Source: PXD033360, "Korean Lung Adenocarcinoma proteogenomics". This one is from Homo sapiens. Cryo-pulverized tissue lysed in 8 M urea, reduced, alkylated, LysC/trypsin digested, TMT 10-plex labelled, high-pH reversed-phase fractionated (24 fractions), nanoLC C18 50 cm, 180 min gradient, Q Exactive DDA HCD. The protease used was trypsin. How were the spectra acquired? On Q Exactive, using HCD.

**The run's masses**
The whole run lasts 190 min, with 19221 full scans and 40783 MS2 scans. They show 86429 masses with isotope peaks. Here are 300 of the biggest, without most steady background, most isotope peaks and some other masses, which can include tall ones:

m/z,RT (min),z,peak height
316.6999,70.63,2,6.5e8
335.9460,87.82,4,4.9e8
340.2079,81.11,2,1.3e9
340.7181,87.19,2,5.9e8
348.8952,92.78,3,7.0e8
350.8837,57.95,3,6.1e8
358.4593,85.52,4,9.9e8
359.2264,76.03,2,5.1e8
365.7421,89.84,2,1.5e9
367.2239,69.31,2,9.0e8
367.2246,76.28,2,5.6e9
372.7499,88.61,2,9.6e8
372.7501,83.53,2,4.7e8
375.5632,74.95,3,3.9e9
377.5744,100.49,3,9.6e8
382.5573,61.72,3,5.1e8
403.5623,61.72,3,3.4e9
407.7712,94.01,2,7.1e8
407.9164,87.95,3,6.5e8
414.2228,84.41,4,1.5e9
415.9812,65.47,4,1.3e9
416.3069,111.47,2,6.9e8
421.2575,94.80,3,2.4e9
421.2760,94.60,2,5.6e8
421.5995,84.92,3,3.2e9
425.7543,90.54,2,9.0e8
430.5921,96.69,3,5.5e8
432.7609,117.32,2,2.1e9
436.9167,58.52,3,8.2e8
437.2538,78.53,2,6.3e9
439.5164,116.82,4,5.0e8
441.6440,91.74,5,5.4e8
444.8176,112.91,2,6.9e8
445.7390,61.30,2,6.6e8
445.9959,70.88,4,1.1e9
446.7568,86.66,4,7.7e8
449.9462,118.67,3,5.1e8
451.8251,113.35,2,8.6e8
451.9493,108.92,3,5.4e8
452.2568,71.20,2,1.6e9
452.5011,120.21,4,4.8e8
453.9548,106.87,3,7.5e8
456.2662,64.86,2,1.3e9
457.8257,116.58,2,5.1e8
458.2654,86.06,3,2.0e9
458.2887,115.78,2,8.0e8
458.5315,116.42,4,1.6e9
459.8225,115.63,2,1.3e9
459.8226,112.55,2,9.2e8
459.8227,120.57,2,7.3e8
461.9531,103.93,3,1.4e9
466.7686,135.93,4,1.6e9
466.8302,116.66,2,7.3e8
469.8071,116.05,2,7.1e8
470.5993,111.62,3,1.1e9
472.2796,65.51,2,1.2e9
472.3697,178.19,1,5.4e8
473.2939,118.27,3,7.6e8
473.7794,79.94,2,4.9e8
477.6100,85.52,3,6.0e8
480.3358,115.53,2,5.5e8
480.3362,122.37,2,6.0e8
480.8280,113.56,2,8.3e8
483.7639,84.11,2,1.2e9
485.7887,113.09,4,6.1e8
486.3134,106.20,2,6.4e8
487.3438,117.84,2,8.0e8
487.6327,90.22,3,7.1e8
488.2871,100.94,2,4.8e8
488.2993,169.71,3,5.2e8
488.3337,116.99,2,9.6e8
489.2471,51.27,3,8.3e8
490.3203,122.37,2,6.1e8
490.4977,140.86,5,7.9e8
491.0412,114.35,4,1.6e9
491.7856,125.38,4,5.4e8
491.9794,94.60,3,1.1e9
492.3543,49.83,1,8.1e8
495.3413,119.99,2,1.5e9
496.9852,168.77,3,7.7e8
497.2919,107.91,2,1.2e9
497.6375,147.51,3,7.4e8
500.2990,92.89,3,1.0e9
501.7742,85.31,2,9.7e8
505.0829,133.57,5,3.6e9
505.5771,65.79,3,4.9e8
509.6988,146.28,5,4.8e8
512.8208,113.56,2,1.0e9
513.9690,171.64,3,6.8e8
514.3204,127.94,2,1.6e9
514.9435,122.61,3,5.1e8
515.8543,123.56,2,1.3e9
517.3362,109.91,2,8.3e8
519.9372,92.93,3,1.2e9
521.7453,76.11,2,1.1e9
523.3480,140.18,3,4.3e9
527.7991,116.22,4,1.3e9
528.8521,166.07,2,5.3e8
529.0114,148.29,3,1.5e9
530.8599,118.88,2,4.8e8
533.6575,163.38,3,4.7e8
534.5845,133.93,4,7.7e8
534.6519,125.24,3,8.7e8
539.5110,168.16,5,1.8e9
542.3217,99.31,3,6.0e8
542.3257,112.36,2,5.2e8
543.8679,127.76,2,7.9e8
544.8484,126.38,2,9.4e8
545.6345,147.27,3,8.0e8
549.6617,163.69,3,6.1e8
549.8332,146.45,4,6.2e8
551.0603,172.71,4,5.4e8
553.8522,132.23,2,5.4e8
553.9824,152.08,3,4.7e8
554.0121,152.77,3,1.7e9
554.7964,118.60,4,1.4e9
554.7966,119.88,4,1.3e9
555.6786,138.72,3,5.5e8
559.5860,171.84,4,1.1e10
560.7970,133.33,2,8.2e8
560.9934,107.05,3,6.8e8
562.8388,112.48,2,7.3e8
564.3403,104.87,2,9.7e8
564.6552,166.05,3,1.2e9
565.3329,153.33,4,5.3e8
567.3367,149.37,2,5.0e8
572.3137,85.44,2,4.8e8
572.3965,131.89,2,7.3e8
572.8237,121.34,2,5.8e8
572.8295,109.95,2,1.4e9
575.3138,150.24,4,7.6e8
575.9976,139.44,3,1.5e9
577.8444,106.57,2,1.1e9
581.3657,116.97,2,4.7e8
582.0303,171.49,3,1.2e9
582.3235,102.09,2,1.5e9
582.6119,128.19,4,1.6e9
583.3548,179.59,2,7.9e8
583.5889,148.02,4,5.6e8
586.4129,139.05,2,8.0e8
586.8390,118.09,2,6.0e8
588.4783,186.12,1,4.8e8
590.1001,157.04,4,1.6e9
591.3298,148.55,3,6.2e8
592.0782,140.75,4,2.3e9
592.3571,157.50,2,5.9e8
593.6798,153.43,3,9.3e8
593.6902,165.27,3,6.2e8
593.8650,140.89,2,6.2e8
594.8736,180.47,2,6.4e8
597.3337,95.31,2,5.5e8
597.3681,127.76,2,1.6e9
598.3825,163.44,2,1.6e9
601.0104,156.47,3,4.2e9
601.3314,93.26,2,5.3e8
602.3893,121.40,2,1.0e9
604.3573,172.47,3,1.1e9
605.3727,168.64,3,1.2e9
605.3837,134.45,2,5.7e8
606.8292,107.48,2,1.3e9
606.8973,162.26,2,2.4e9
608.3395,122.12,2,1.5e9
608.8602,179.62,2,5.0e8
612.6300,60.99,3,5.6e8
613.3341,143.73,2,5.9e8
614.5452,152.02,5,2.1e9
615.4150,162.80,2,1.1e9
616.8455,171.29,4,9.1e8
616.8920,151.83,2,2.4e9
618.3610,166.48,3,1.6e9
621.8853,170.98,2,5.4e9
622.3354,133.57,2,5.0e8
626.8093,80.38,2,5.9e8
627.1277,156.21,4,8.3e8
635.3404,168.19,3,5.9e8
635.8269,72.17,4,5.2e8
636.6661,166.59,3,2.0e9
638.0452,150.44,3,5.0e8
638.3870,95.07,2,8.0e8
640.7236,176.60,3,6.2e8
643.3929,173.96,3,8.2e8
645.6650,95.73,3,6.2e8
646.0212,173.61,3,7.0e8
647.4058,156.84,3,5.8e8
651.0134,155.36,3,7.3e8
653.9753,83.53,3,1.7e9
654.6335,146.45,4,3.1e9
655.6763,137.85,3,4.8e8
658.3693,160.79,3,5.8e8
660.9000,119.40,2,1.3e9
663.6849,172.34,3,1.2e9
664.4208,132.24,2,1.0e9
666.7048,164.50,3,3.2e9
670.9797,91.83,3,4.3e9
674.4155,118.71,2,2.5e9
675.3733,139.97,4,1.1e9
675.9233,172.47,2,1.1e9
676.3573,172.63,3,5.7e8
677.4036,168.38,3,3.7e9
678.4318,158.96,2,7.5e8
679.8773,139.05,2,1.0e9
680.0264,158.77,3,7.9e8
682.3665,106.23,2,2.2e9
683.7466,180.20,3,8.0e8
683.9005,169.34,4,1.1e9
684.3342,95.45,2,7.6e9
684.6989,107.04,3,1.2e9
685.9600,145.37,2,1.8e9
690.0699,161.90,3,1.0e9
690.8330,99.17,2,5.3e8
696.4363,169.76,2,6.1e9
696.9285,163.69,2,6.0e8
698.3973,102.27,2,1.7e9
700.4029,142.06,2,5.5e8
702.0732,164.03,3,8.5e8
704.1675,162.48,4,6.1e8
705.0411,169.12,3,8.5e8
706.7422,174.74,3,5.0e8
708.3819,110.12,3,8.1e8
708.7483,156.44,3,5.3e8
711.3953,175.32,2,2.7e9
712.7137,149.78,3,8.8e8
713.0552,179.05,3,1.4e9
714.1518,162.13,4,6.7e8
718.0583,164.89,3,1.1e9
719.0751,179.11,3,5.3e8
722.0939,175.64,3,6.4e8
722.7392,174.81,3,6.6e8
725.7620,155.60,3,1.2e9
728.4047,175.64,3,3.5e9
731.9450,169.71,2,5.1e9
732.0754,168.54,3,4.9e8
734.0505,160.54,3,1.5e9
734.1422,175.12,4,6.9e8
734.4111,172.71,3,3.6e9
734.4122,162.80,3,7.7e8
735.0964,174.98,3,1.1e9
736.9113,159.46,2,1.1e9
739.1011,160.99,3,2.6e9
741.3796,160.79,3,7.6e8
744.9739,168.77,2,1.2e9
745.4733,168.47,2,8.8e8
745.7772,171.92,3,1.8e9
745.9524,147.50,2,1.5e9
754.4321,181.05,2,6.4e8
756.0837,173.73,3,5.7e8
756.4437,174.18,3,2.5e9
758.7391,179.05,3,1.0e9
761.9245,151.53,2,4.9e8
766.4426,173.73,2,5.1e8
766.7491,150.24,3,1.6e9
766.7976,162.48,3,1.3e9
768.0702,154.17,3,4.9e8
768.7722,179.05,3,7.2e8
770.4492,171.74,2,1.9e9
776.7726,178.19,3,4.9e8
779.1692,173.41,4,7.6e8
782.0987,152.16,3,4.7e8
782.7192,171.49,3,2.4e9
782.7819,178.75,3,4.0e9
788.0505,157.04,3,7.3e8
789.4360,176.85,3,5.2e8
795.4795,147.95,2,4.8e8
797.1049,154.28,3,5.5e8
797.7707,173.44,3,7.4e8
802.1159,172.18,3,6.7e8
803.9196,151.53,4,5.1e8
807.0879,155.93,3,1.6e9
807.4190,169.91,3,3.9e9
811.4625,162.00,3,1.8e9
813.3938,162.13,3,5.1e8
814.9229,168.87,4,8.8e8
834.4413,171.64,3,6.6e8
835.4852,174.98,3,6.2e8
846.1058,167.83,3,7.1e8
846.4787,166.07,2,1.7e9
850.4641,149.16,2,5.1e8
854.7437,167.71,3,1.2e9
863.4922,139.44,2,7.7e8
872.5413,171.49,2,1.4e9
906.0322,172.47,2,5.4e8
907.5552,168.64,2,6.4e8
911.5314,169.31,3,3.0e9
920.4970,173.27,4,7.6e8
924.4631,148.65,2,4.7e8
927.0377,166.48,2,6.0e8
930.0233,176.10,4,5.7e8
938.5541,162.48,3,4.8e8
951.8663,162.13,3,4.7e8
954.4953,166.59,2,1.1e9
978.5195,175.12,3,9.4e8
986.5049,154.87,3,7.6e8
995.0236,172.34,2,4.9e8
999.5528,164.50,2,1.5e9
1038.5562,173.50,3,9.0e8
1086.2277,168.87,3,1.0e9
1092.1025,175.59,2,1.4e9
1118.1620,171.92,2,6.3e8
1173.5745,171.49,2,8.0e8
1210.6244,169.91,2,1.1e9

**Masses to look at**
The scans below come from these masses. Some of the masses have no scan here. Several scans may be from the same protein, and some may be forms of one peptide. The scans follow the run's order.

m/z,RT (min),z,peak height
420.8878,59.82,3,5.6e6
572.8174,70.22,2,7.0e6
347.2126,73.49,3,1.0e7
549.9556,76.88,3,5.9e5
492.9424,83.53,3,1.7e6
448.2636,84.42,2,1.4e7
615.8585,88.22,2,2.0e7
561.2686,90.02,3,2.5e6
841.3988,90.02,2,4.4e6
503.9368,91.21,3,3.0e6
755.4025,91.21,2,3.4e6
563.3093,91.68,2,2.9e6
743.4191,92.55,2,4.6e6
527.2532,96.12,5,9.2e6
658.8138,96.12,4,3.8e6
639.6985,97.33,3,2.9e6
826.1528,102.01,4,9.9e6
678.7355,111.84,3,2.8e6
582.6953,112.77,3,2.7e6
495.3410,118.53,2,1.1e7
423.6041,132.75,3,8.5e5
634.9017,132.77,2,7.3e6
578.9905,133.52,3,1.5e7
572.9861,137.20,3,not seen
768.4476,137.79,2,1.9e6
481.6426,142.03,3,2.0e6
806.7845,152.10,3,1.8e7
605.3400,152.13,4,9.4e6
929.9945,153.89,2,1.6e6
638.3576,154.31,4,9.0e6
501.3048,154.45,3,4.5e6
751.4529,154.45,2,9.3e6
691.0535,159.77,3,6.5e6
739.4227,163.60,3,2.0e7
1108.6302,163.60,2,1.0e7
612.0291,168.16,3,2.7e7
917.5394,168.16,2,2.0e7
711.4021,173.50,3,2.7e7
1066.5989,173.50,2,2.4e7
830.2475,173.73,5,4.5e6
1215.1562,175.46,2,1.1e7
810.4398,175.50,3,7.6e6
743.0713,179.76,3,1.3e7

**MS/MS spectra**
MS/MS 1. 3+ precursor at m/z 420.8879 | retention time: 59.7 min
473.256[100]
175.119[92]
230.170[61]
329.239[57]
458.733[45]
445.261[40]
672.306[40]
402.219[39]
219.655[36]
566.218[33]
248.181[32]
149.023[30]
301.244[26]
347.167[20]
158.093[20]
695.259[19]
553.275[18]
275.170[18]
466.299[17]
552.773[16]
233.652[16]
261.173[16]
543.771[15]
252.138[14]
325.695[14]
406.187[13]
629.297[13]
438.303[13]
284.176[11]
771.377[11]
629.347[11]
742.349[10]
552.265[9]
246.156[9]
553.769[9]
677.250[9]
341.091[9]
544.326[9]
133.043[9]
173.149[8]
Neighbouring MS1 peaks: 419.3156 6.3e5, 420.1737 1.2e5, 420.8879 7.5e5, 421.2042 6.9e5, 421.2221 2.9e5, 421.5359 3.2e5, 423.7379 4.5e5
Ion assignments:
  158.09 y(1)-NH3
  175.12 y(1)
  230.17 cleaved tag
  252.14 y(4)(2+)
  347.17 y(3)
  402.22 b(2)
  445.26 a(3)
  458.73 y(9)(2+)
  473.26 b(3)
  543.77 b(9)(2+)
  629.35 b(5)
  672.31 y(6)-NH3
  771.38 y(7)-NH3
Peptide call: (tmt)-DGAVGERGDR
Assignment confidence: 0.99
Runners-up: none

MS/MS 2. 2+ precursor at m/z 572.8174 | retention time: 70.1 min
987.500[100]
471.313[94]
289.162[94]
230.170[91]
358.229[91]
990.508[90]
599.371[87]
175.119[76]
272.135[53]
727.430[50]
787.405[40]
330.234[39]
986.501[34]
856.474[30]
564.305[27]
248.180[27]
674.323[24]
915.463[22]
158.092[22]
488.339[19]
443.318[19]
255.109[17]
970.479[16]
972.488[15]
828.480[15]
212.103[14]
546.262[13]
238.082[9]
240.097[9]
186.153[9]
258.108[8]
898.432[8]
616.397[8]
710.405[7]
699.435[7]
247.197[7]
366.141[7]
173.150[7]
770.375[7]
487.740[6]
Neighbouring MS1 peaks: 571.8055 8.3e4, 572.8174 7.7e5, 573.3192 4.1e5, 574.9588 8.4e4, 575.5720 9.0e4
Ion assignments:
  158.09 y(1)-NH3
  175.12 y(1)
  230.17 cleaved tag
  240.10 int(QE-H2O)
  258.11 int(QE)
  272.14 y(2)-NH3
  289.16 y(2)
  330.23 a(1)
  358.23 b(1)
  443.32 a(2)
  471.31 b(2)
  546.26 y(4)
  564.31 prec-NH3(2+)
  599.37 b(3)
  674.32 y(5)
  699.44 a(4)
  710.41 b(4)-NH3
  727.43 b(4)
  770.38 y(6)-NH3
  787.41 y(6)
  828.48 a(5)
  856.47 b(5)
Peptide call: (tmt)-QLQQENR
Assignment confidence: 0.99
Runners-up: none

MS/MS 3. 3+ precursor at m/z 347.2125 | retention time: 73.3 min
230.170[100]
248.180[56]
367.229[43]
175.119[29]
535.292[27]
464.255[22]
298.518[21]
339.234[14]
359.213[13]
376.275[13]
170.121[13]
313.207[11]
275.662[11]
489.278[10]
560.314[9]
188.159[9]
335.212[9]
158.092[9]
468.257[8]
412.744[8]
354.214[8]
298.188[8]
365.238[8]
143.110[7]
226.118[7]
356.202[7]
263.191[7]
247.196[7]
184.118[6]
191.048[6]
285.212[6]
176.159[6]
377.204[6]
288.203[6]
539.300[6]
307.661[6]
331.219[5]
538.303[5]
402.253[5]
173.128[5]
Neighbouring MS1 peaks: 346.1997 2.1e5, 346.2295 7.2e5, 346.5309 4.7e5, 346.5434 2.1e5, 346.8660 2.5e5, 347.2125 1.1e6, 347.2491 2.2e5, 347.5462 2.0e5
Ion assignments:
  158.09 y(1)-NH3
  175.12 y(1)
  184.12 b(1)(2+)
  230.17 cleaved tag
  288.20 y(2)
  339.23 a(1)
  367.23 b(1)
  489.28 y(4)
  560.31 y(5)
Peptide call: (tmt)-HIANSIR
Assignment confidence: 0.98
Runners-up: none

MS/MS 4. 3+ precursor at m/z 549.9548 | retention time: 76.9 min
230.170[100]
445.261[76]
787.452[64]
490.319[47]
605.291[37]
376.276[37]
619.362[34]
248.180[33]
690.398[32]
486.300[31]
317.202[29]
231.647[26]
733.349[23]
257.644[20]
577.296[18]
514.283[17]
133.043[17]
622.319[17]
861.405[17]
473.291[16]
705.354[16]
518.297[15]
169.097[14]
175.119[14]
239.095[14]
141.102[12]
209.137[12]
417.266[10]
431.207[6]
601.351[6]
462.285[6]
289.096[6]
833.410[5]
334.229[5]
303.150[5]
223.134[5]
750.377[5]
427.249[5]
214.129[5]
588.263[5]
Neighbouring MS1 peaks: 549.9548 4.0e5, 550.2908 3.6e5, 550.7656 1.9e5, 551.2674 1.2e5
Ion assignments:
  133.04 imm(C(cam))
  141.10 int(PA-CO)
  169.10 int(PA)
  230.17 cleaved tag
  289.10 int(QC(cam))
  317.20 b(1)
  376.28 y(1)
  417.27 a(2)
  427.25 b(2)-H2O
  445.26 b(2)
  473.29 y(2)-NH3
  490.32 y(2)
  577.30 a(3)
  588.26 b(3)-NH3
  601.35 y(3)-H2O
  605.29 b(3)
  619.36 y(3)
  690.40 y(4)
  705.35 a(4)
  733.35 b(4)
  787.45 y(5)
  833.41 a(5)
  861.41 b(5)
Peptide call: (tmt)-SQC(cam)QQPAENK(tmt)
Assignment confidence: 0.99
Runners-up: none

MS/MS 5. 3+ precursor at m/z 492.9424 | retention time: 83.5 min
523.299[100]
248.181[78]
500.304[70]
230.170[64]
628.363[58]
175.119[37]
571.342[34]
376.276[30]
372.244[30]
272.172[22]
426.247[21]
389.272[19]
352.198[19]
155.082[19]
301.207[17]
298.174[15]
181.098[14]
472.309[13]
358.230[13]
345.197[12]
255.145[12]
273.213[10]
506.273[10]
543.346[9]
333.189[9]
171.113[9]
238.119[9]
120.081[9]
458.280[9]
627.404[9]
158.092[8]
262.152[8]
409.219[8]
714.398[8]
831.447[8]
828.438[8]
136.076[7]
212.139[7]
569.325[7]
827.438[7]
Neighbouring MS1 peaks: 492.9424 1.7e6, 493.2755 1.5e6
Ion assignments:
  155.08 int(GP)
  158.09 y(1)-NH3
  175.12 y(1)
  230.17 cleaved tag
  255.15 y(2)-NH3
  262.15 y(5)(2+)
  272.17 y(2)
  273.21 a(1)
  301.21 b(1)
  352.20 y(3)-NH3
  372.24 b(2)
  409.22 y(4)-NH3
  426.25 y(4)
  472.31 a(3)
  500.30 b(3)
  506.27 y(5)-NH3
  523.30 y(5)
  543.35 a(4)
  571.34 b(4)
  628.36 b(5)
  831.45 y(8)-H2O
Peptide call: (tmt)-AAQAGPTQPGPPR
Assignment confidence: 0.99
Runners-up: none

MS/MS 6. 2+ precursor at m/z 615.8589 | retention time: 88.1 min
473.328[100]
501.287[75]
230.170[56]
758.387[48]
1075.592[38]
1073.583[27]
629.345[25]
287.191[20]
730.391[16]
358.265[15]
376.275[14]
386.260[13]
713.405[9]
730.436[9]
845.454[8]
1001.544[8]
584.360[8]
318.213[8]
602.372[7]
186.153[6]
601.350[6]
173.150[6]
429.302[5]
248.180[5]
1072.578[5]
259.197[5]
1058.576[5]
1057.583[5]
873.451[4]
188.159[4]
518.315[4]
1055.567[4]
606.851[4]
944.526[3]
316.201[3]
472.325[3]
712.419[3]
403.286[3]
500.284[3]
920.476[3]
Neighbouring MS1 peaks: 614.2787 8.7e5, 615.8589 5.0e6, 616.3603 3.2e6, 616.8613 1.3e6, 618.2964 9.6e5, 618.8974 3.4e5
Ion assignments:
  230.17 cleaved tag
  259.20 a(1)
  287.19 b(1)
  358.27 a(2)
  376.28 y(1)
  386.26 b(2)
  473.33 y(2)
  501.29 b(3)
  584.36 y(3)-H2O
  601.35 a(4)
  602.37 y(3)
  606.85 prec-H2O(2+)
  629.35 b(4)
  712.42 y(4)-H2O
  713.41 y(4)-NH3
  730.39 a(5)
  730.44 y(4)
  758.39 b(5)
  845.45 y(5)
  944.53 y(6)
Peptide call: (tmt)-GVDQEPK(tmt)
Assignment confidence: 0.99
Runners-up: none

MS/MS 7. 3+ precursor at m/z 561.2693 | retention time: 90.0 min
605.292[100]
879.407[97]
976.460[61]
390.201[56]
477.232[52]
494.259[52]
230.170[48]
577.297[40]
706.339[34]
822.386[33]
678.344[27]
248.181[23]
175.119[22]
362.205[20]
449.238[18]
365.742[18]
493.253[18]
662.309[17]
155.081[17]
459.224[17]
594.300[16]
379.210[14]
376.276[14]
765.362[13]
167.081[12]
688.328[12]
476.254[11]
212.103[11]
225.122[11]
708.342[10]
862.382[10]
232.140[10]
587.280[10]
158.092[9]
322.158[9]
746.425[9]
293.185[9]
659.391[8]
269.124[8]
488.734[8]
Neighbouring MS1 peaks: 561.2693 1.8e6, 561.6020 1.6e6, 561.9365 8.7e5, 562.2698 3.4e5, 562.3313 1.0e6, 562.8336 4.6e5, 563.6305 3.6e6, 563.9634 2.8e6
Ion assignments:
  155.08 int(PG)
  158.09 y(1)-NH3
  175.12 y(1)
  212.10 int(PGG)
  230.17 cleaved tag
  232.14 y(2)
  269.12 int(PGGG)
  362.21 a(1)
  379.21 y(3)
  390.20 b(1)
  449.24 a(2)
  459.22 b(2)-H2O
  477.23 b(2)
  488.73 y(10)(2+)
  493.25 y(4)
  577.30 a(3)
  587.28 b(3)-H2O
  594.30 y(5)
  605.29 b(3)
  678.34 a(4)
  688.33 b(4)-H2O
  706.34 b(4)
  708.34 y(6)
  765.36 y(7)
  822.39 y(8)
  862.38 y(9)-NH3
  879.41 y(9)
  976.46 y(10)
Peptide call: (tmt)-C(cam)SQTPGGGNTNFGR
Assignment confidence: 0.99
Runners-up: none

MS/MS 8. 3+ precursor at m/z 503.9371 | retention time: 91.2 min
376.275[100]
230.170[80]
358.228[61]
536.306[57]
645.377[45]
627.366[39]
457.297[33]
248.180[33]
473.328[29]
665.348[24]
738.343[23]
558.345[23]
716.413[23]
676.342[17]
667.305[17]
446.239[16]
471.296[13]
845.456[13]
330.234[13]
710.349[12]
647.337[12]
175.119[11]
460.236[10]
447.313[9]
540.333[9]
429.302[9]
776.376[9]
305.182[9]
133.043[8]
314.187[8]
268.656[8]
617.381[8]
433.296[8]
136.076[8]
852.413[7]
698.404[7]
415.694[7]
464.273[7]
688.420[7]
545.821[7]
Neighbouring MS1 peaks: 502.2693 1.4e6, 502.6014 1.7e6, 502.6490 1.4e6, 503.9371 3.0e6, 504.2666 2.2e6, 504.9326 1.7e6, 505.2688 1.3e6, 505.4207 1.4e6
Ion assignments:
  133.04 imm(C(cam))
  230.17 cleaved tag
  268.66 y(2)(2+)
  330.23 a(1)
  358.23 b(1)
  376.28 y(1)
  429.30 a(2)
  457.30 b(2)
  536.31 y(2)
  540.33 b(3)-H2O
  558.35 b(3)
  617.38 a(4)
  627.37 b(4)-H2O
  645.38 b(4)
  647.34 y(3)-H2O
  665.35 y(3)
  688.42 a(5)
  698.40 b(5)-H2O
  716.41 b(5)
  776.38 y(4)-H2O
  845.46 b(6)
Peptide call: (tmt)-QVTSAEEC(cam)K(tmt)
Assignment confidence: 0.99
Runners-up: none

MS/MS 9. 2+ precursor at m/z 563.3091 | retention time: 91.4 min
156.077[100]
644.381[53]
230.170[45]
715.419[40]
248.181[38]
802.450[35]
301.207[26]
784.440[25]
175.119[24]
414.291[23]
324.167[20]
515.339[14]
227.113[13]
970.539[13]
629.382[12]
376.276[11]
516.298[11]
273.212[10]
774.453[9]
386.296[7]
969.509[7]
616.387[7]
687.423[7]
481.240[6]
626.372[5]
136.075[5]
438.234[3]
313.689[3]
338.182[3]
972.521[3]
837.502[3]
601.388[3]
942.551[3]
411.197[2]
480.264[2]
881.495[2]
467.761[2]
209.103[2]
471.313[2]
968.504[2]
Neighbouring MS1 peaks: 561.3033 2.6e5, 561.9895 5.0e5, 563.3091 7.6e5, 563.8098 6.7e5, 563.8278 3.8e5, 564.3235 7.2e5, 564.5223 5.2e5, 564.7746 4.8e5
Ion assignments:
  156.08 y(1)
  209.10 y(2)-H2O
  227.11 y(2)
  230.17 cleaved tag
  273.21 a(1)
  301.21 b(1)
  324.17 y(3)
  386.30 a(2)
  411.20 y(4)
  414.29 b(2)
  515.34 b(3)
  616.39 a(4)
  626.37 b(4)-H2O
  644.38 b(4)
  687.42 a(5)
  715.42 b(5)
  774.45 a(6)
  784.44 b(6)-H2O
  802.45 b(6)
  881.50 b(7)-H2O
  942.55 a(8)
  970.54 b(8)
Peptide call: (tmt)-AITEASPAH
Assignment confidence: 0.99
Runners-up: none

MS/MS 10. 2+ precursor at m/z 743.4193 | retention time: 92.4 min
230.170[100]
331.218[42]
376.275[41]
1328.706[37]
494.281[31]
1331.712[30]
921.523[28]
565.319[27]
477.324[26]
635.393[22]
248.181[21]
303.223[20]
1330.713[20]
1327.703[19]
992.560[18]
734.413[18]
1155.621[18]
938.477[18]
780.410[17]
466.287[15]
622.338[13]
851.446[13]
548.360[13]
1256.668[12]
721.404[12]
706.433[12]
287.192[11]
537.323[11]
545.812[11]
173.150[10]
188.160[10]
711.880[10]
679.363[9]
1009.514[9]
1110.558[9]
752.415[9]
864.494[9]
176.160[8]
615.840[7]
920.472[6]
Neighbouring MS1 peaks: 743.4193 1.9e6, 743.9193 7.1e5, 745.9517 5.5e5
Ion assignments:
  230.17 cleaved tag
  303.22 a(1)
  331.22 b(1)
  376.28 y(1)
  466.29 a(2)
  477.32 y(2)
  494.28 b(2)
  537.32 a(3)
  548.36 y(3)
  565.32 b(3)
  622.34 b(4)
  635.39 y(4)
  679.36 b(5)
  706.43 y(5)
  734.41 prec-H2O(2+)
  752.42 a(6)
  780.41 b(6)
  851.45 b(7)
  864.49 y(7)
  920.47 b(8)-H2O
  921.52 y(8)
  938.48 b(8)
  992.56 y(9)
  1009.51 b(9)
  1110.56 b(10)
  1155.62 y(10)
Peptide call: (tmt)-TYAGGTASATK(tmt)
Assignment confidence: 0.99
Runners-up: none

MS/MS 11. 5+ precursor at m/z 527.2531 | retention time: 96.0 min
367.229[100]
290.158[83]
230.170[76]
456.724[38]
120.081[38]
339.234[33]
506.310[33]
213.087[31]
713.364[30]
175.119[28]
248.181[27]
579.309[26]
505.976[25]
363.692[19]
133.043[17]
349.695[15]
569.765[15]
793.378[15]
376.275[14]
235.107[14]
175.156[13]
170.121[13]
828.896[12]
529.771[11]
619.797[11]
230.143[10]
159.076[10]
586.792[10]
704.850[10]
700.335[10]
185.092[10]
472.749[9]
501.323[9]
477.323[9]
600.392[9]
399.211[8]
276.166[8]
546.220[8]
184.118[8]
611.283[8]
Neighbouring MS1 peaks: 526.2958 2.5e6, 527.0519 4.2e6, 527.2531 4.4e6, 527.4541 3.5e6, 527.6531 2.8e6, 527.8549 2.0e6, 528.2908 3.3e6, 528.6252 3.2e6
Ion assignments:
  120.08 imm(F)
  133.04 imm(C(cam))
  175.12 y(1)
  184.12 b(1)(2+)
  185.09 int(PD-CO)
  213.09 int(PD)
  230.14 y(3)(2+)
  230.17 cleaved tag
  290.16 b(3)(2+)
  339.23 a(1)
  363.69 b(4)(2+)
  367.23 b(1)
  399.21 b(5)(2+)
  456.72 b(6)(2+)
  472.75 y(7)(2+)
  529.77 y(8)(2+)
  546.22 int(PDFAD)
  579.31 b(3)
  586.79 y(9)(2+)
  700.34 y(5)-NH3
Peptide call: (tmt)-HPDFADAC(cam)GLM(ox)NNNIEEQRR
Assignment confidence: 0.90
Runners-up: none

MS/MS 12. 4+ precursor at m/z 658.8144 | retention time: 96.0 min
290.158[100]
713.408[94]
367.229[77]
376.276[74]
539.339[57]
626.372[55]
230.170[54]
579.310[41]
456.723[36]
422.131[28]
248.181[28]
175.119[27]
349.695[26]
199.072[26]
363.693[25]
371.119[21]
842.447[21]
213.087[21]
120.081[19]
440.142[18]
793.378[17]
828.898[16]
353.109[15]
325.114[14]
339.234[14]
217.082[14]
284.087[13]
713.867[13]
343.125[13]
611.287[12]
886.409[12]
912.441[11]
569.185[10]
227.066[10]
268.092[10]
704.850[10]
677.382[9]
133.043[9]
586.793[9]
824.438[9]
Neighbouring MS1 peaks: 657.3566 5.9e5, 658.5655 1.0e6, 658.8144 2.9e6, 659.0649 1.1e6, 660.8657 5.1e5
The same neutral mass as scan 11, at another charge and at about the same time. Shared peaks include scan 11's b(1), b(3), b(3)(2+), b(4)(2+), b(6)(2+), y(1) and y(9)(2+).
Ion assignments:
  120.08 imm(F)
  133.04 imm(C(cam))
  175.12 y(1)
  230.17 cleaved tag
  290.16 b(3)(2+)
  339.23 a(1)
  363.69 b(4)(2+)
  367.23 b(1)
  456.72 b(6)(2+)
  579.31 b(3)
  586.79 y(9)(2+)
  912.44 b(6)
Peptide call: (tmt)-HPDFADAC(cam)GLM(ox)NNNIEEQRR
Assignment confidence: 0.90
Runners-up: none

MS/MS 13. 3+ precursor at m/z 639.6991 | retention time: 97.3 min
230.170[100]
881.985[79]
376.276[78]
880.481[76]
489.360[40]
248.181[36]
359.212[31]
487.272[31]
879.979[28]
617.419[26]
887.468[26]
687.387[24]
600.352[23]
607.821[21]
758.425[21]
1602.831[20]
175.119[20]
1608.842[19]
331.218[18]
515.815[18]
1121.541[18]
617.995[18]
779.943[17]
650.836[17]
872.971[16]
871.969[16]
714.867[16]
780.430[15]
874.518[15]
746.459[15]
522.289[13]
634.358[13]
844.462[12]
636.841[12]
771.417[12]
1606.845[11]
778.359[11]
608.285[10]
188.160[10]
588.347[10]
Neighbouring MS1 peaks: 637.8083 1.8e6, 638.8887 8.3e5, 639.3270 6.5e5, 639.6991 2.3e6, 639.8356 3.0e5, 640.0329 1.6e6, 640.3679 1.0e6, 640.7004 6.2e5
Ion assignments:
  230.17 cleaved tag
  331.22 a(1)
  359.21 b(1)
  376.28 y(1)
  487.27 b(2)
  489.36 y(2)
  515.82 y(6)(2+)
  522.29 b(7)(2+)
  600.35 b(3)
  617.42 y(3)
  650.84 b(9)(2+)
  687.39 b(4)
  714.87 b(10)(2+)
  746.46 y(4)
  758.43 b(5)
  771.42 b(11)(2+)
  779.94 y(11)(2+)
  874.52 y(5)
  887.47 b(6)
Peptide call: (tmt)-EQLSAERQEQIK(tmt)
Assignment confidence: 0.99
Runners-up: none

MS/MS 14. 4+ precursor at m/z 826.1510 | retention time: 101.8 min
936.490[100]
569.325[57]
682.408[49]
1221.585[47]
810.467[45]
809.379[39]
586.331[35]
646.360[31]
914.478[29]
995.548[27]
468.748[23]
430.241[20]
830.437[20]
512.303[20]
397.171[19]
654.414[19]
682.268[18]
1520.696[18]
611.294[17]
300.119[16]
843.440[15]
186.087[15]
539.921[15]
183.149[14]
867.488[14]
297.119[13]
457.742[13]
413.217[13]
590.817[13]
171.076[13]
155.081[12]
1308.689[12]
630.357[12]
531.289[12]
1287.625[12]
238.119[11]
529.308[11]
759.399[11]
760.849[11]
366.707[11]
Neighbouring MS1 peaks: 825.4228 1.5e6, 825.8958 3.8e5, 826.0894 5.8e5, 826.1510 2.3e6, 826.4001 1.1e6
Ion assignments: none
Peptide call: unassigned

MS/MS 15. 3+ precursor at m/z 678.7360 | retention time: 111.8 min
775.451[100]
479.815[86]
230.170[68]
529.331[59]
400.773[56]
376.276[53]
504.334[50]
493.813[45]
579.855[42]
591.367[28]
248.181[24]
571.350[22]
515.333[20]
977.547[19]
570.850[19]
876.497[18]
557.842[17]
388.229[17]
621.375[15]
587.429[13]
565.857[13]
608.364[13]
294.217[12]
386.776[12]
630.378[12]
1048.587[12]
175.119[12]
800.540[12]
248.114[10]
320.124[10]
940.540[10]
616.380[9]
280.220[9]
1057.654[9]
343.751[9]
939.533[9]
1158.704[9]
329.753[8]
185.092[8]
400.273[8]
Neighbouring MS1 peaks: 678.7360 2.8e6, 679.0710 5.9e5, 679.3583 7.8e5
Ion assignments:
  185.09 int(PS)
  230.17 cleaved tag
  294.22 b(1)(2+)
  343.75 b(2)(2+)
  376.28 y(1)
  388.23 y(5)(2+)
  400.77 b(3)(2+)
  493.81 b(4)(2+)
  504.33 y(2)
  529.33 b(5)(2+)
  570.85 b(6)-H2O(2+)
  571.35 b(6)-H2O(2+) 13C
  579.86 b(6)(2+)
  587.43 b(1)
  591.37 y(3)
  621.38 b(7)-H2O(2+)
  630.38 b(7)(2+)
  775.45 y(5)
  800.54 b(3)
  876.50 y(6)
  977.55 y(7)
  1048.59 y(8)
  1057.65 b(5)
  1158.70 b(6)
Peptide call: (tmt)-K(tmt)VNWATTPSSQK(tmt)
Assignment confidence: 0.99
Runners-up: none

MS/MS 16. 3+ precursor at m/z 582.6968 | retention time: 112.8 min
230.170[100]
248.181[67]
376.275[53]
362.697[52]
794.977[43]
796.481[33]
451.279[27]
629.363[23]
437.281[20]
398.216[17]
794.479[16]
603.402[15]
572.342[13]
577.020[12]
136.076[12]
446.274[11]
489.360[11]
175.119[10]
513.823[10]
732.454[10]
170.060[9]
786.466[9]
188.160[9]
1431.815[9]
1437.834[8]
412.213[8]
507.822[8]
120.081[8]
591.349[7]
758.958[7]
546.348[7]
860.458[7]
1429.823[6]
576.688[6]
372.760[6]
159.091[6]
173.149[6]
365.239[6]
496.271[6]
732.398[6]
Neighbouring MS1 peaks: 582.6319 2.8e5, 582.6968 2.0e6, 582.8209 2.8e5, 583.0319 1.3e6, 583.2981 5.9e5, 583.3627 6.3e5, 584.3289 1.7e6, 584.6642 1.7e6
Ion assignments:
  230.17 cleaved tag
  376.28 y(1)
  451.28 b(4)(2+)
  489.36 y(2)
  507.82 b(5)(2+)
  572.34 b(6)(2+)
  576.69 prec-H2O(3+)
  577.02 prec-NH3(3+)
  603.40 y(3)
  629.36 b(7)(2+)
Peptide call: (tmt)-GK(tmt)QEIENLK(tmt)
Assignment confidence: 0.99
Runners-up: none

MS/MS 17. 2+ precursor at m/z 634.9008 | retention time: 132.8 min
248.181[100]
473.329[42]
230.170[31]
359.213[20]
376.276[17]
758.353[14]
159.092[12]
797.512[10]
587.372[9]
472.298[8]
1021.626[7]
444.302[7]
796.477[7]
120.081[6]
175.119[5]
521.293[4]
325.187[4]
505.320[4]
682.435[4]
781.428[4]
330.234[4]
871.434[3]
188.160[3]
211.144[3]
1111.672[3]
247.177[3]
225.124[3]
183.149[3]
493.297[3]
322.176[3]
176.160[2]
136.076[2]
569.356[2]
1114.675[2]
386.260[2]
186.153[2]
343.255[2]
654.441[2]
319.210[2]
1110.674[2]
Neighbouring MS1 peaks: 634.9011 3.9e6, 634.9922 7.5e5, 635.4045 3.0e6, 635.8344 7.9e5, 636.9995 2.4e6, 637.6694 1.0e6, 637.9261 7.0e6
Ion assignments:
  230.17 cleaved tag
  359.21 b(1)
  376.28 y(1)
  444.30 a(2)
  472.30 b(2)
  569.36 b(3)
  797.51 y(5)
Peptide call: (tmt)-ELPPNLK(tmt)
Assignment confidence: 0.95
Runners-up: none

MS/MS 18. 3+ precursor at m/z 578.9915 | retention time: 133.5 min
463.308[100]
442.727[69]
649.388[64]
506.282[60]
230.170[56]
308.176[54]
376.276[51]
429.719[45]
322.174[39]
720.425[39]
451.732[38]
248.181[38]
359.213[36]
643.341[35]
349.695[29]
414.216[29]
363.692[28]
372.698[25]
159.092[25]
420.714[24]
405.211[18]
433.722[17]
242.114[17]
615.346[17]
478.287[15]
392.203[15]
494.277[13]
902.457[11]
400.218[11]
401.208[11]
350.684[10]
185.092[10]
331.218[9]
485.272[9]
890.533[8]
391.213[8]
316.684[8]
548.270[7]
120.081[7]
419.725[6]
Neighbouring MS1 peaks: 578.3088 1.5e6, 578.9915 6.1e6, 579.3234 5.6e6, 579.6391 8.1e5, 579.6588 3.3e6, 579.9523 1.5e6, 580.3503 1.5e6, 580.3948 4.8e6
Ion assignments:
  120.08 imm(F)
  159.09 imm(W)
  230.17 cleaved tag
  316.68 y(3)-NH3(2+)
  322.17 b(3)(2+)
  331.22 a(1)
  359.21 b(1)
  363.69 b(4)-H2O(2+)
  372.70 b(4)(2+)
  376.28 y(1)
  414.22 b(5)-H2O(2+)
  442.73 b(6)-H2O(2+)
  451.73 b(6)(2+)
  463.31 y(2)
  478.29 a(2)
  506.28 b(2)
  615.35 y(9)(2+)
  643.34 b(3)
  649.39 y(3)
  720.43 y(4)
  890.53 y(6)
  902.46 b(6)
Peptide call: (tmt)-EFHTTGLAWSK(tmt)
Assignment confidence: 0.99
Runners-up: none

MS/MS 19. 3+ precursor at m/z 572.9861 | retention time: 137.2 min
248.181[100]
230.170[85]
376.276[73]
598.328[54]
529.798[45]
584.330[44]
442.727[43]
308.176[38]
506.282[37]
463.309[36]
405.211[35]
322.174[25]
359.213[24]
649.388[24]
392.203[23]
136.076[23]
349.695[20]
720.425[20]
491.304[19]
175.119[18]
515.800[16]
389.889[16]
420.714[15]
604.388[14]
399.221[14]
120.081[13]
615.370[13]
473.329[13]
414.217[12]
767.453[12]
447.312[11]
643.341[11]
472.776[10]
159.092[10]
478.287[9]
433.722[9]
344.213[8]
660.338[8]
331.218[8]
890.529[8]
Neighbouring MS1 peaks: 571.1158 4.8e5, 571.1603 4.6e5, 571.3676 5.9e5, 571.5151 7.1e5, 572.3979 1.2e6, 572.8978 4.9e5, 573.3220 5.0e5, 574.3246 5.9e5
Ion assignments:
  120.08 imm(F)
  159.09 imm(W)
  230.17 cleaved tag
  322.17 b(3)(2+)
  331.22 a(1)
  359.21 b(1)
  376.28 y(1)
  405.21 b(5)-H2O(2+)
  414.22 b(5)(2+)
  433.72 b(6)-H2O(2+)
  442.73 b(6)(2+)
  463.31 y(2)
  478.29 a(2)
  506.28 b(2)
  643.34 b(3)
  649.39 y(3)
  720.43 y(4)
  890.53 y(6)
Peptide call: (tmt)-EFHTT(-h2o)GLAWSK(tmt)
Assignment confidence: 0.45
Runners-up: (tmt)-EFHT(-h2o)TGLAWSK(tmt) - 0.45

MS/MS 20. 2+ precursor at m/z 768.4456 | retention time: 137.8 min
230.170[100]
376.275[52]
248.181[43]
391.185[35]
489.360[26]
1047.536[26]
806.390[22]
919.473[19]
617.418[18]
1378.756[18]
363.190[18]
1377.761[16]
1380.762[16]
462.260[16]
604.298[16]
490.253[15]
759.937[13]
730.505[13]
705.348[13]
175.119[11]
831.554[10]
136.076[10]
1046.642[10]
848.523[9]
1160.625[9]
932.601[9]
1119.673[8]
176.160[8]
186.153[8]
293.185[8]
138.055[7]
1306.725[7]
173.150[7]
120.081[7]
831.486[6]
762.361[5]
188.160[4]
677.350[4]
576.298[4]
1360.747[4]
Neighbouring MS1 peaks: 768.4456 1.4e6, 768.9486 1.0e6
Ion assignments: none
Peptide call: no peptide assigned

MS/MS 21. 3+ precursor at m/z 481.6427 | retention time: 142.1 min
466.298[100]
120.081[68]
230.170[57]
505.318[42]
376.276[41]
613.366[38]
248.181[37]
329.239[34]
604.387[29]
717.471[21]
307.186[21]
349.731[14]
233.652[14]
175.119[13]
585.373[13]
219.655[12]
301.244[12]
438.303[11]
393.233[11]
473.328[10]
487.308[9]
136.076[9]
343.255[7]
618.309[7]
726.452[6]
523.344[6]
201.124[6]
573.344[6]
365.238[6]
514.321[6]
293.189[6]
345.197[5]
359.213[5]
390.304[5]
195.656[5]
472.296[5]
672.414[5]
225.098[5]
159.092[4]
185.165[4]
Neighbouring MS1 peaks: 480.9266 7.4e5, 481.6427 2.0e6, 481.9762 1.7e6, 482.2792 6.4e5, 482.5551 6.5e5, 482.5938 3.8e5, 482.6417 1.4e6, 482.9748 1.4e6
Ion assignments:
  120.08 imm(F)
  230.17 cleaved tag
  233.65 b(2)(2+)
  301.24 a(1)
  307.19 b(3)(2+)
  329.24 b(1)
  376.28 y(1)
  438.30 a(2)
  466.30 b(2)
  487.31 y(2)-H2O
  505.32 y(2)
  585.37 a(3)
  604.39 y(3)
  613.37 b(3)
  717.47 y(4)
  726.45 b(4)
Peptide call: (tmt)-VHFILVEK(tmt)
Assignment confidence: 0.99
Runners-up: none

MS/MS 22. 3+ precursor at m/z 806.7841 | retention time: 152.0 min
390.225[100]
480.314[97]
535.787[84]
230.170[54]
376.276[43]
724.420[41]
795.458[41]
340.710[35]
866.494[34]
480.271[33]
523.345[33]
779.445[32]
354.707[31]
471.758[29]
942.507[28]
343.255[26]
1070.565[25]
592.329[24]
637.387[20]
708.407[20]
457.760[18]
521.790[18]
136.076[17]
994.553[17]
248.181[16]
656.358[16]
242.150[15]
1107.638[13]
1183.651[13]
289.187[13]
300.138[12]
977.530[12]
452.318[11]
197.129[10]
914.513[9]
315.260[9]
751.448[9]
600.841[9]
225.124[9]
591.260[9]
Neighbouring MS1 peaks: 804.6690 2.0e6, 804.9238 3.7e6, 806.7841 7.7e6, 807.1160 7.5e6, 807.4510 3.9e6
Ion assignments:
  136.08 imm(Y)
  230.17 cleaved tag
  242.15 int(QL)
  289.19 b(3)(2+)
  300.14 int(PMA)
  315.26 a(1)
  343.26 b(1)
  354.71 b(4)(2+)
  376.28 y(1)
  390.23 b(5)(2+)
  452.32 a(2)
  471.76 b(6)(2+)
  480.31 b(2)
  523.35 y(2)
  535.79 b(7)(2+)
  591.26 int(PMAYQ)
  592.33 b(8)(2+)
  637.39 y(3)
  656.36 b(9)(2+)
  708.41 b(4)
  724.42 y(4)
  751.45 a(5)
  779.45 b(5)
  795.46 y(5)
  866.49 y(6)
  914.51 a(6)
  942.51 b(6)
  977.53 y(7)-NH3
  994.55 y(7)
  1070.57 b(7)
  1107.64 y(8)
  1183.65 b(8)
Peptide call: (tmt)-IHPMAYQLQLQAASNFK(tmt)
Assignment confidence: 0.99
Runners-up: none

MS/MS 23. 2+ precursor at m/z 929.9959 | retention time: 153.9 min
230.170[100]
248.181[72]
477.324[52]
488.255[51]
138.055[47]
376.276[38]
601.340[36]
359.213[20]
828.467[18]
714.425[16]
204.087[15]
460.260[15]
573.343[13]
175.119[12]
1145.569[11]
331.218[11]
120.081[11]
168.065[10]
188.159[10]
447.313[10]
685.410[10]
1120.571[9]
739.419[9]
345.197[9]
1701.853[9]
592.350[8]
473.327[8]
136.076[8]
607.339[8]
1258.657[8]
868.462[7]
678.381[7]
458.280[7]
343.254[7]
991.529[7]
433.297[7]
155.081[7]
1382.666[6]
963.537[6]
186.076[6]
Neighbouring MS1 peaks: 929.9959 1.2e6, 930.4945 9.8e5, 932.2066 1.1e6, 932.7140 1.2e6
Ion assignments:
  120.08 imm(F)
  136.08 imm(Y)
  230.17 cleaved tag
  331.22 a(1)
  359.21 b(1)
  376.28 y(1)
  460.26 a(2)
  477.32 y(2)
  488.26 b(2)
  573.34 a(3)
  592.35 y(3)
  601.34 b(3)
  714.43 b(4)
  739.42 y(4)
  828.47 b(5)
  868.46 y(5)
  963.54 a(6)
  991.53 b(6)
  1120.57 b(7)
  1145.57 y(7)
  1258.66 y(8)
  1382.67 b(9)
Peptide call: (tmt)-EEIINYEFDTK(tmt)
Assignment confidence: 0.99
Runners-up: none

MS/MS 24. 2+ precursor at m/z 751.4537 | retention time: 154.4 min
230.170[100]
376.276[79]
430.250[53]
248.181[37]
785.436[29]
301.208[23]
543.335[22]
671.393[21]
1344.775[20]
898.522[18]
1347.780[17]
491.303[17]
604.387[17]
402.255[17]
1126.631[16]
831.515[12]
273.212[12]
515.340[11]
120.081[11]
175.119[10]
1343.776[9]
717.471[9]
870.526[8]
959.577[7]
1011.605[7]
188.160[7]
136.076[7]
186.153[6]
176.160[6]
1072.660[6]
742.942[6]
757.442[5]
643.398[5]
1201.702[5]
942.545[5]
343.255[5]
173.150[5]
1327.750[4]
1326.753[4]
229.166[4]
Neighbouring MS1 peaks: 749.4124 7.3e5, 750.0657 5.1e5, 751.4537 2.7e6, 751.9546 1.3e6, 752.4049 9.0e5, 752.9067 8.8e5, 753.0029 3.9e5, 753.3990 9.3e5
Ion assignments:
  230.17 cleaved tag
  273.21 a(1)
  301.21 b(1)
  376.28 y(1)
  402.26 a(2)
  430.25 b(2)
  491.30 y(2)
  515.34 a(3)
  543.34 b(3)
  604.39 y(3)
  643.40 a(4)
  671.39 b(4)
  717.47 y(4)
  742.94 prec-NH3(2+)
  757.44 a(5)
  785.44 b(5)
  831.52 y(5)
  870.53 a(6)
  898.52 b(6)
  942.55 y(6)-NH3
  959.58 y(6)
  1011.61 b(7)
  1072.66 y(7)
  1126.63 b(8)
  1201.70 y(8)
Peptide call: (tmt)-AEIQNLLDK(tmt)
Assignment confidence: 0.99
Runners-up: none

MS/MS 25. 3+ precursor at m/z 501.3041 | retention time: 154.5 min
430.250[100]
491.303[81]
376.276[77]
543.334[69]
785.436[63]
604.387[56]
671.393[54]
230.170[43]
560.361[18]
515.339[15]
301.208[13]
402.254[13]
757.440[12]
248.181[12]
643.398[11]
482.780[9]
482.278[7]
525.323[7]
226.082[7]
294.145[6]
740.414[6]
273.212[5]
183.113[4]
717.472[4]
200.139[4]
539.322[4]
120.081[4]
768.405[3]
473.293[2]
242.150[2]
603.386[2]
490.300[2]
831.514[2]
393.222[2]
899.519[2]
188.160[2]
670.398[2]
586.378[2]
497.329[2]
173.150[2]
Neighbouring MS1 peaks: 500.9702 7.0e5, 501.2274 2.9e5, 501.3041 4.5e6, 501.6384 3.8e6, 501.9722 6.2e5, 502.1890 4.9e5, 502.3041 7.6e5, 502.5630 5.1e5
The same neutral mass as scan 24, at another charge and at about the same time. Shared peaks include that scan's b(3), b(4), b(5), y(1), y(2), y(3), y(4) and y(5).
Ion assignments:
  230.17 cleaved tag
  242.15 int(IQ)
  273.21 a(1)
  301.21 b(1)
  376.28 y(1)
  402.25 a(2)
  430.25 b(2)
  473.29 y(2)-H2O
  491.30 y(2)
  515.34 a(3)
  525.32 b(3)-H2O
  543.33 b(3)
  586.38 y(3)-H2O
  604.39 y(3)
  643.40 a(4)
  671.39 b(4)
  717.47 y(4)
  757.44 a(5)
  768.41 b(5)-NH3
  785.44 b(5)
  831.51 y(5)
Peptide call: (tmt)-AEIQNLLDK(tmt)
Assignment confidence: 0.99
Runners-up: none

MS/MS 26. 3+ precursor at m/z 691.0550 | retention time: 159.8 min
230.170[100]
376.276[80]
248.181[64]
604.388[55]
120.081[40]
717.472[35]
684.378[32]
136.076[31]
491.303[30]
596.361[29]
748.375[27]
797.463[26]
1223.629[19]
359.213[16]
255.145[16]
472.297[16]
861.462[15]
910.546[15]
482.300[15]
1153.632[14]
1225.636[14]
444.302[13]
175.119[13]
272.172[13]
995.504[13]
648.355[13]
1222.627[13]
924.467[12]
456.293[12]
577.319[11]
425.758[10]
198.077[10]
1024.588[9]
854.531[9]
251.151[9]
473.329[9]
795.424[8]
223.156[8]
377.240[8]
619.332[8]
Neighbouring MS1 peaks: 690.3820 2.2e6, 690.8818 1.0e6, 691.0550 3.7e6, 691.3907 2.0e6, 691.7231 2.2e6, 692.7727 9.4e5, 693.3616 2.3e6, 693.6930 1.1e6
Ion assignments:
  230.17 cleaved tag
  359.21 b(1)
  376.28 y(1)
  444.30 a(2)
  472.30 b(2)
  491.30 y(2)
  604.39 y(3)
  619.33 b(3)
  684.38 b(4)-CH4SO
  717.47 y(4)
  748.38 b(4)
  797.46 b(5)-CH4SO
  854.53 y(5)
  861.46 b(5)
  910.55 b(6)-CH4SO
  1024.59 b(7)-CH4SO
  1153.63 b(8)-CH4SO
Peptide call: (tmt)-EIM(ox)EILNEHLLDK(tmt)
Assignment confidence: 0.99
Runners-up: none

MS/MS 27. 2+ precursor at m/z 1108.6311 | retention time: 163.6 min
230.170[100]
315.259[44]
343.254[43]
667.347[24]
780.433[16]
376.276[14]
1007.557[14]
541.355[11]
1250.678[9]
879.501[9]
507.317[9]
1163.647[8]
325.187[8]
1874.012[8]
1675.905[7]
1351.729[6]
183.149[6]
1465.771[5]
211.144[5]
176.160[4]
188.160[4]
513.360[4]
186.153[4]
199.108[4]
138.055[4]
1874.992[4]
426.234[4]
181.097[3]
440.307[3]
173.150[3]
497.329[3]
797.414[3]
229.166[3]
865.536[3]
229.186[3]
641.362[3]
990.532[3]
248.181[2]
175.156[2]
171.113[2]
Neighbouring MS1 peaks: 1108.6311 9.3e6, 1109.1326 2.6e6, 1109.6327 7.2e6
Ion assignments:
  171.11 int(PT-CO)
  181.10 int(PT-H2O)
  183.15 int(PL-CO)
  199.11 int(PT)
  211.14 int(PL)
  230.17 cleaved tag
  315.26 a(1)
  325.19 int(PLN)
  343.25 b(1)
  376.28 y(1)
  426.23 int(TPLN)
  440.31 b(2)
  507.32 y(2)
  513.36 a(3)
  541.36 b(3)
  667.35 y(3)
  780.43 y(4)
  865.54 b(6)
  879.50 y(5)
  990.53 y(6)-NH3
  1007.56 y(6)
  1163.65 y(8)
  1250.68 y(9)
  1351.73 y(10)
  1465.77 y(11)
  1675.91 y(13)
  1874.01 y(15)
Peptide call: (tmt)-IPTPLNTSGVQVIC(cam)MK(tmt)
Assignment confidence: 0.99
Runners-up: none

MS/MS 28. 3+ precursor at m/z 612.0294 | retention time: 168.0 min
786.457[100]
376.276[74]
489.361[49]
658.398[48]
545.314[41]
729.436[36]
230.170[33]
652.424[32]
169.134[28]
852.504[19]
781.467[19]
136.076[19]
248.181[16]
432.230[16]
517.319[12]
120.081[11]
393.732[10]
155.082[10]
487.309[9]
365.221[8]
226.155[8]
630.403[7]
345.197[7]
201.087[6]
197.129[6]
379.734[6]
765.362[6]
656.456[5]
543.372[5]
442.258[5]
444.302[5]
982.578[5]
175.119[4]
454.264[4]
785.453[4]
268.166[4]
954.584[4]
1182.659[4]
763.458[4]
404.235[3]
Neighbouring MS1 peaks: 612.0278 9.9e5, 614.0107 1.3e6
Ion assignments:
  136.08 imm(Y)
  155.08 int(GP)
  169.13 int(PV-CO)
  197.13 int(PV)
  201.09 int(AE)
  230.17 cleaved tag
  268.17 int(PVA)
  345.20 b(1)
  376.28 y(1)
  404.24 a(2)
  432.23 b(2)
  489.36 y(2)
  517.32 a(3)
  545.31 b(3)
  630.40 a(4)
  652.42 y(3)
  658.40 b(4)
  729.44 b(5)
  763.46 y(4)-H2O
  781.47 y(4)
  786.46 b(6)
  852.50 y(5)
  954.58 a(8)
  982.58 b(8)
  1182.66 b(10)
Peptide call: (tmt)-DSLLAGPVAEYLK(tmt)
Assignment confidence: 0.99
Runners-up: none

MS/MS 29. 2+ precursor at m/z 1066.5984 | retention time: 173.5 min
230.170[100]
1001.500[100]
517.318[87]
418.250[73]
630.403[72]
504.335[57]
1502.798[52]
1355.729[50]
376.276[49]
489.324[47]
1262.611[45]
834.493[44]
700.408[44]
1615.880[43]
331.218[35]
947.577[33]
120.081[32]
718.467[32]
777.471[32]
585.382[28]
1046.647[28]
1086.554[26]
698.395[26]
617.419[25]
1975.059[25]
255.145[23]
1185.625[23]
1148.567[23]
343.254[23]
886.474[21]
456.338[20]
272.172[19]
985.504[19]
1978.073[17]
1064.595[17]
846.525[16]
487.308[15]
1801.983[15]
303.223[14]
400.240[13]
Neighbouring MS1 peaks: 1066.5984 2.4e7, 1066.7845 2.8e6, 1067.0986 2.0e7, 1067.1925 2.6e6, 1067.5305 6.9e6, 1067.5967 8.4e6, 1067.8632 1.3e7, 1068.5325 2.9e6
Ion assignments:
  120.08 imm(F)
  230.17 cleaved tag
  255.15 y(2)-NH3
  272.17 y(2)
  303.22 a(1)
  331.22 b(1)
  400.24 b(2)-H2O
  418.25 b(2)
  489.32 a(3)
  517.32 b(3)
  630.40 b(4)
  698.40 y(6)
  777.47 b(5)
  834.49 b(6)
  947.58 b(7)
  985.50 y(9)
  1046.65 b(8)
  1086.55 y(10)
  1185.63 y(11)
  1355.73 y(13)
  1502.80 y(14)
  1615.88 y(15)
  1801.98 y(17)
Peptide call: (tmt)-TSVLFGLVTGTENQLAPR
Assignment confidence: 0.99
Runners-up: none

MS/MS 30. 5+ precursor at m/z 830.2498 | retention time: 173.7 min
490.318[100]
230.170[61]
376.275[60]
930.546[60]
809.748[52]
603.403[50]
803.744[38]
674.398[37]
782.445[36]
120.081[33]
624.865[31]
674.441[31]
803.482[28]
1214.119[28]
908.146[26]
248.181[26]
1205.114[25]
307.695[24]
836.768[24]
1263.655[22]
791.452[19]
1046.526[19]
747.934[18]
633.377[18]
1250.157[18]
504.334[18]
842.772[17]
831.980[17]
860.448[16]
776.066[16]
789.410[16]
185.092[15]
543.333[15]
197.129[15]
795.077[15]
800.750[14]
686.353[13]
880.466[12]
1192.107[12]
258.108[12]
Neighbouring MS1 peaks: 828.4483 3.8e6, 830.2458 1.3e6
Ion assignments:
  230.17 cleaved tag
  258.11 int(EQ)
  307.70 b(3)(2+)
  376.28 y(1)
  490.32 y(2)
  603.40 y(3)
  674.44 y(4)
  776.07 b(18)(3+)
  803.48 y(5)
  809.75 b(19)(3+)
  842.77 b(20)(3+)
  880.47 b(21)(3+)
  1205.11 b(19)-H2O(2+)
  1214.12 b(19)(2+)
  1263.66 b(20)(2+)
Peptide call: (tmt)-RLDQVEQELNELRETEGGTVLTATTSELEAINK(tmt) isolated at M+2
Assignment confidence: 0.90
Runners-up: none

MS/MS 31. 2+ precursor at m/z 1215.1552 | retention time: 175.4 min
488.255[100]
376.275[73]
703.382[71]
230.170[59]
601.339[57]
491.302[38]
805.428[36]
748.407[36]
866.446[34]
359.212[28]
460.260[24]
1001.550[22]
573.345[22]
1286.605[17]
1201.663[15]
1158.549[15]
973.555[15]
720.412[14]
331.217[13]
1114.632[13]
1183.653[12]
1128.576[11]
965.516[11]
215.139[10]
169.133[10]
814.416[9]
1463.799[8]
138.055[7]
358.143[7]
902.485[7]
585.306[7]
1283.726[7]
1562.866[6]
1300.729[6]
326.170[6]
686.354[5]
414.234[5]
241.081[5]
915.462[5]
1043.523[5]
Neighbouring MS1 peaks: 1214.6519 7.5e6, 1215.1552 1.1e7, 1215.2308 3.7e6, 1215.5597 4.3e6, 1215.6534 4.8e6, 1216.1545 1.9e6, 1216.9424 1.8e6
Ion assignments:
  230.17 cleaved tag
  331.22 a(1)
  359.21 b(1)
  376.28 y(1)
  460.26 a(2)
  488.26 b(2)
  491.30 y(2)
  573.35 a(3)
  601.34 b(3)
  686.35 y(4)-NH3
  703.38 y(4)
  720.41 a(4)
  748.41 b(4)
  805.43 b(5)
  866.45 y(5)
  902.49 b(6)
  965.52 y(6)
  973.56 a(7)
  1001.55 b(7)
  1114.63 b(8)
  1128.58 y(7)
  1183.65 b(9)-H2O
  1201.66 b(9)
  1300.73 b(10)
  1463.80 b(11)
  1562.87 b(12)
Peptide call: (tmt)-EEIFGPVLSVYVYPDDK(tmt) isolated at M+1
Assignment confidence: 0.99
Runners-up: none

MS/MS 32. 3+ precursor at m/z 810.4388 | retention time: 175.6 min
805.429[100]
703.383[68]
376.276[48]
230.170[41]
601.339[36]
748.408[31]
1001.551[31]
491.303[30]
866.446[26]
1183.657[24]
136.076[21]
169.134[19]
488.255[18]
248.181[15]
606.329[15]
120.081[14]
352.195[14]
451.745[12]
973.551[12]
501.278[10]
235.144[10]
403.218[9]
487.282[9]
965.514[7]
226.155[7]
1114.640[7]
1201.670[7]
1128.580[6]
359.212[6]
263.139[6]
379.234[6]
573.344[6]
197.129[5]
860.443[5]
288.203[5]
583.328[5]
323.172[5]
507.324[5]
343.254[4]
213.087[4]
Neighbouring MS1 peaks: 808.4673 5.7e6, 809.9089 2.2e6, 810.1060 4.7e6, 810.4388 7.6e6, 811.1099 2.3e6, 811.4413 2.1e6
Ion assignments:
  120.08 imm(F)
  136.08 imm(Y)
  169.13 int(PV-CO)
  197.13 int(PV)
  213.09 int(PD)
  230.17 cleaved tag
  235.14 int(VY-CO)
  263.14 int(VY)
  352.20 y(4)(2+)
  359.21 b(1)
  376.28 y(1)
  488.26 b(2)
  491.30 y(2)
  573.34 a(3)
  583.33 b(3)-H2O
  601.34 b(3)
  606.33 y(3)
  703.38 y(4)
  748.41 b(4)
  805.43 b(5)
  866.45 y(5)
  965.51 y(6)
  973.55 a(7)
  1001.55 b(7)
  1114.64 b(8)
  1128.58 y(7)
  1183.66 b(9)-H2O
  1201.67 b(9)
Peptide call: (tmt)-EEIFGPVLSVYVYPDDK(tmt) isolated at M+1
Assignment confidence: 0.99
Runners-up: none

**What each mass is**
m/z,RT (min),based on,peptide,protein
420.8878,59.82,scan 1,(tmt)-DGAVGERGDR,COL5A2
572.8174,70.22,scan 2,(tmt)-QLQQENR,SMC3
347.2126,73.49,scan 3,(tmt)-HIANSIR,WASHC4
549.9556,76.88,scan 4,(tmt)-SQC(cam)QQPAENK(tmt),CAP1
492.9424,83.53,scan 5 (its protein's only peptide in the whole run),(tmt)-AAQAGPTQPGPPR,PHF23 (rests on one peptide)
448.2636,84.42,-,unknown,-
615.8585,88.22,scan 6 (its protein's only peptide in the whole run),(tmt)-GVDQEPK(tmt),CDH13 (rests on one peptide)
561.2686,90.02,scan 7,(tmt)-C(cam)SQTPGGGNTNFGR,COL5A2
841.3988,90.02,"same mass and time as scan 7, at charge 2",(tmt)-C(cam)SQTPGGGNTNFGR,COL5A2
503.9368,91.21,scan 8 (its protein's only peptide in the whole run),(tmt)-QVTSAEEC(cam)K(tmt),TNPO3 (rests on one peptide)
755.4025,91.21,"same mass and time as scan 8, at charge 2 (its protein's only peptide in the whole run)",(tmt)-QVTSAEEC(cam)K(tmt),TNPO3 (rests on one peptide)
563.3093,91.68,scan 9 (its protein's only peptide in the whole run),(tmt)-AITEASPAH,PTGES2 (rests on one peptide)
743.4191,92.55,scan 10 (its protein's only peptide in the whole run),(tmt)-TYAGGTASATK(tmt),CAST (rests on one peptide)
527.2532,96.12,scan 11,(tmt)-HPDFADAC(cam)GLM(ox)NNNIEEQRR,DNM1L
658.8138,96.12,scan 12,(tmt)-HPDFADAC(cam)GLM(ox)NNNIEEQRR,DNM1L
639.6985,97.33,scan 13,(tmt)-EQLSAERQEQIK(tmt),SMC3
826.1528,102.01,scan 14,unknown,-
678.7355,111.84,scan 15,(tmt)-K(tmt)VNWATTPSSQK(tmt),TIAL1 (or a close relative)
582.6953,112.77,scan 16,(tmt)-GK(tmt)QEIENLK(tmt),CCDC186
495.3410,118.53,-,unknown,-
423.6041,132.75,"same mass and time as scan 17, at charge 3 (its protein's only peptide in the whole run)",(tmt)-ELPPNLK(tmt),LRRC27 (rests on one peptide)
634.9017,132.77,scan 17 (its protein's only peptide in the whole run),(tmt)-ELPPNLK(tmt),LRRC27 (rests on one peptide)
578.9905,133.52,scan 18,(tmt)-EFHTTGLAWSK(tmt),CAP1
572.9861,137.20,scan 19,(tmt)-EFHTT(-h2o)GLAWSK(tmt) (site uncertain),CAP1
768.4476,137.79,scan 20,unknown,-
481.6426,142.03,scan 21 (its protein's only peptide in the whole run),(tmt)-VHFILVEK(tmt),TRMT13 (rests on one peptide)
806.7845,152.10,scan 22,(tmt)-IHPMAYQLQLQAASNFK(tmt),CSNK2B
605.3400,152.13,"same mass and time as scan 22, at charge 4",(tmt)-IHPMAYQLQLQAASNFK(tmt),CSNK2B
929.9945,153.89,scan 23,(tmt)-EEIINYEFDTK(tmt),HM13
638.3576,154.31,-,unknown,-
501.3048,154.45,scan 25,(tmt)-AEIQNLLDK(tmt),CCDC186
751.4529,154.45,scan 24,(tmt)-AEIQNLLDK(tmt),CCDC186
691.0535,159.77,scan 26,(tmt)-EIM(ox)EILNEHLLDK(tmt),WASHC4
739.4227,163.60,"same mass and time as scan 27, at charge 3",(tmt)-IPTPLNTSGVQVIC(cam)MK(tmt),AP2M1
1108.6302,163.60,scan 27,(tmt)-IPTPLNTSGVQVIC(cam)MK(tmt),AP2M1
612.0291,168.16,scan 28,(tmt)-DSLLAGPVAEYLK(tmt),CAP1
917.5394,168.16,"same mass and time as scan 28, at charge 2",(tmt)-DSLLAGPVAEYLK(tmt),CAP1
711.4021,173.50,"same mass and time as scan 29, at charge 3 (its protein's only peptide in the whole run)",(tmt)-TSVLFGLVTGTENQLAPR,COG1 (rests on one peptide)
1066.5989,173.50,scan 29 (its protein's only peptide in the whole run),(tmt)-TSVLFGLVTGTENQLAPR,COG1 (rests on one peptide)
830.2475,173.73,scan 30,(tmt)-RLDQVEQELNELRETEGGTVLTATTSELEAINK(tmt) isolated at M+2,SMC3
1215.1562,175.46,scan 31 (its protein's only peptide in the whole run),(tmt)-EEIFGPVLSVYVYPDDK(tmt) isolated at M+1,ALDH4A1 (rests on one peptide)
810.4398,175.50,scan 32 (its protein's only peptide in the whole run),(tmt)-EEIFGPVLSVYVYPDDK(tmt) isolated at M+1,ALDH4A1 (rests on one peptide)
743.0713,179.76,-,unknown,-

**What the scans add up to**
- Scans 1 and 7: 2 peptides of Collagen alpha-2(V) chain (COL5A2, P05997). These scans cover residues 96-109 and 1061-1070 of its 1499 residues.
- Scans 2, 13 and 30: 3 peptides of Structural maintenance of chromosomes protein 3 (SMC3, Q9UQE7). These scans cover residues 289-300, 806-812 and 839-871 of its 1217 residues.
- Scans 3 and 26: 2 peptides of WASH complex subunit 4 (WASHC4, Q2M389). These scans cover residues 663-675 and 822-828 of its 1173 residues.
- Scans 4, 18, 19 and 28: 3 peptides of Adenylyl cyclase-associated protein 1 (CAP1, Q01518). These scans cover residues 48-60, 91-100 and 199-209 of its 475 residues.
- Scans 16, 24 and 25: 2 peptides of Coiled-coil domain-containing protein 186 (CCDC186, Q7Z3E2). These scans cover residues 531-539 and 553-561 of its 898 residues.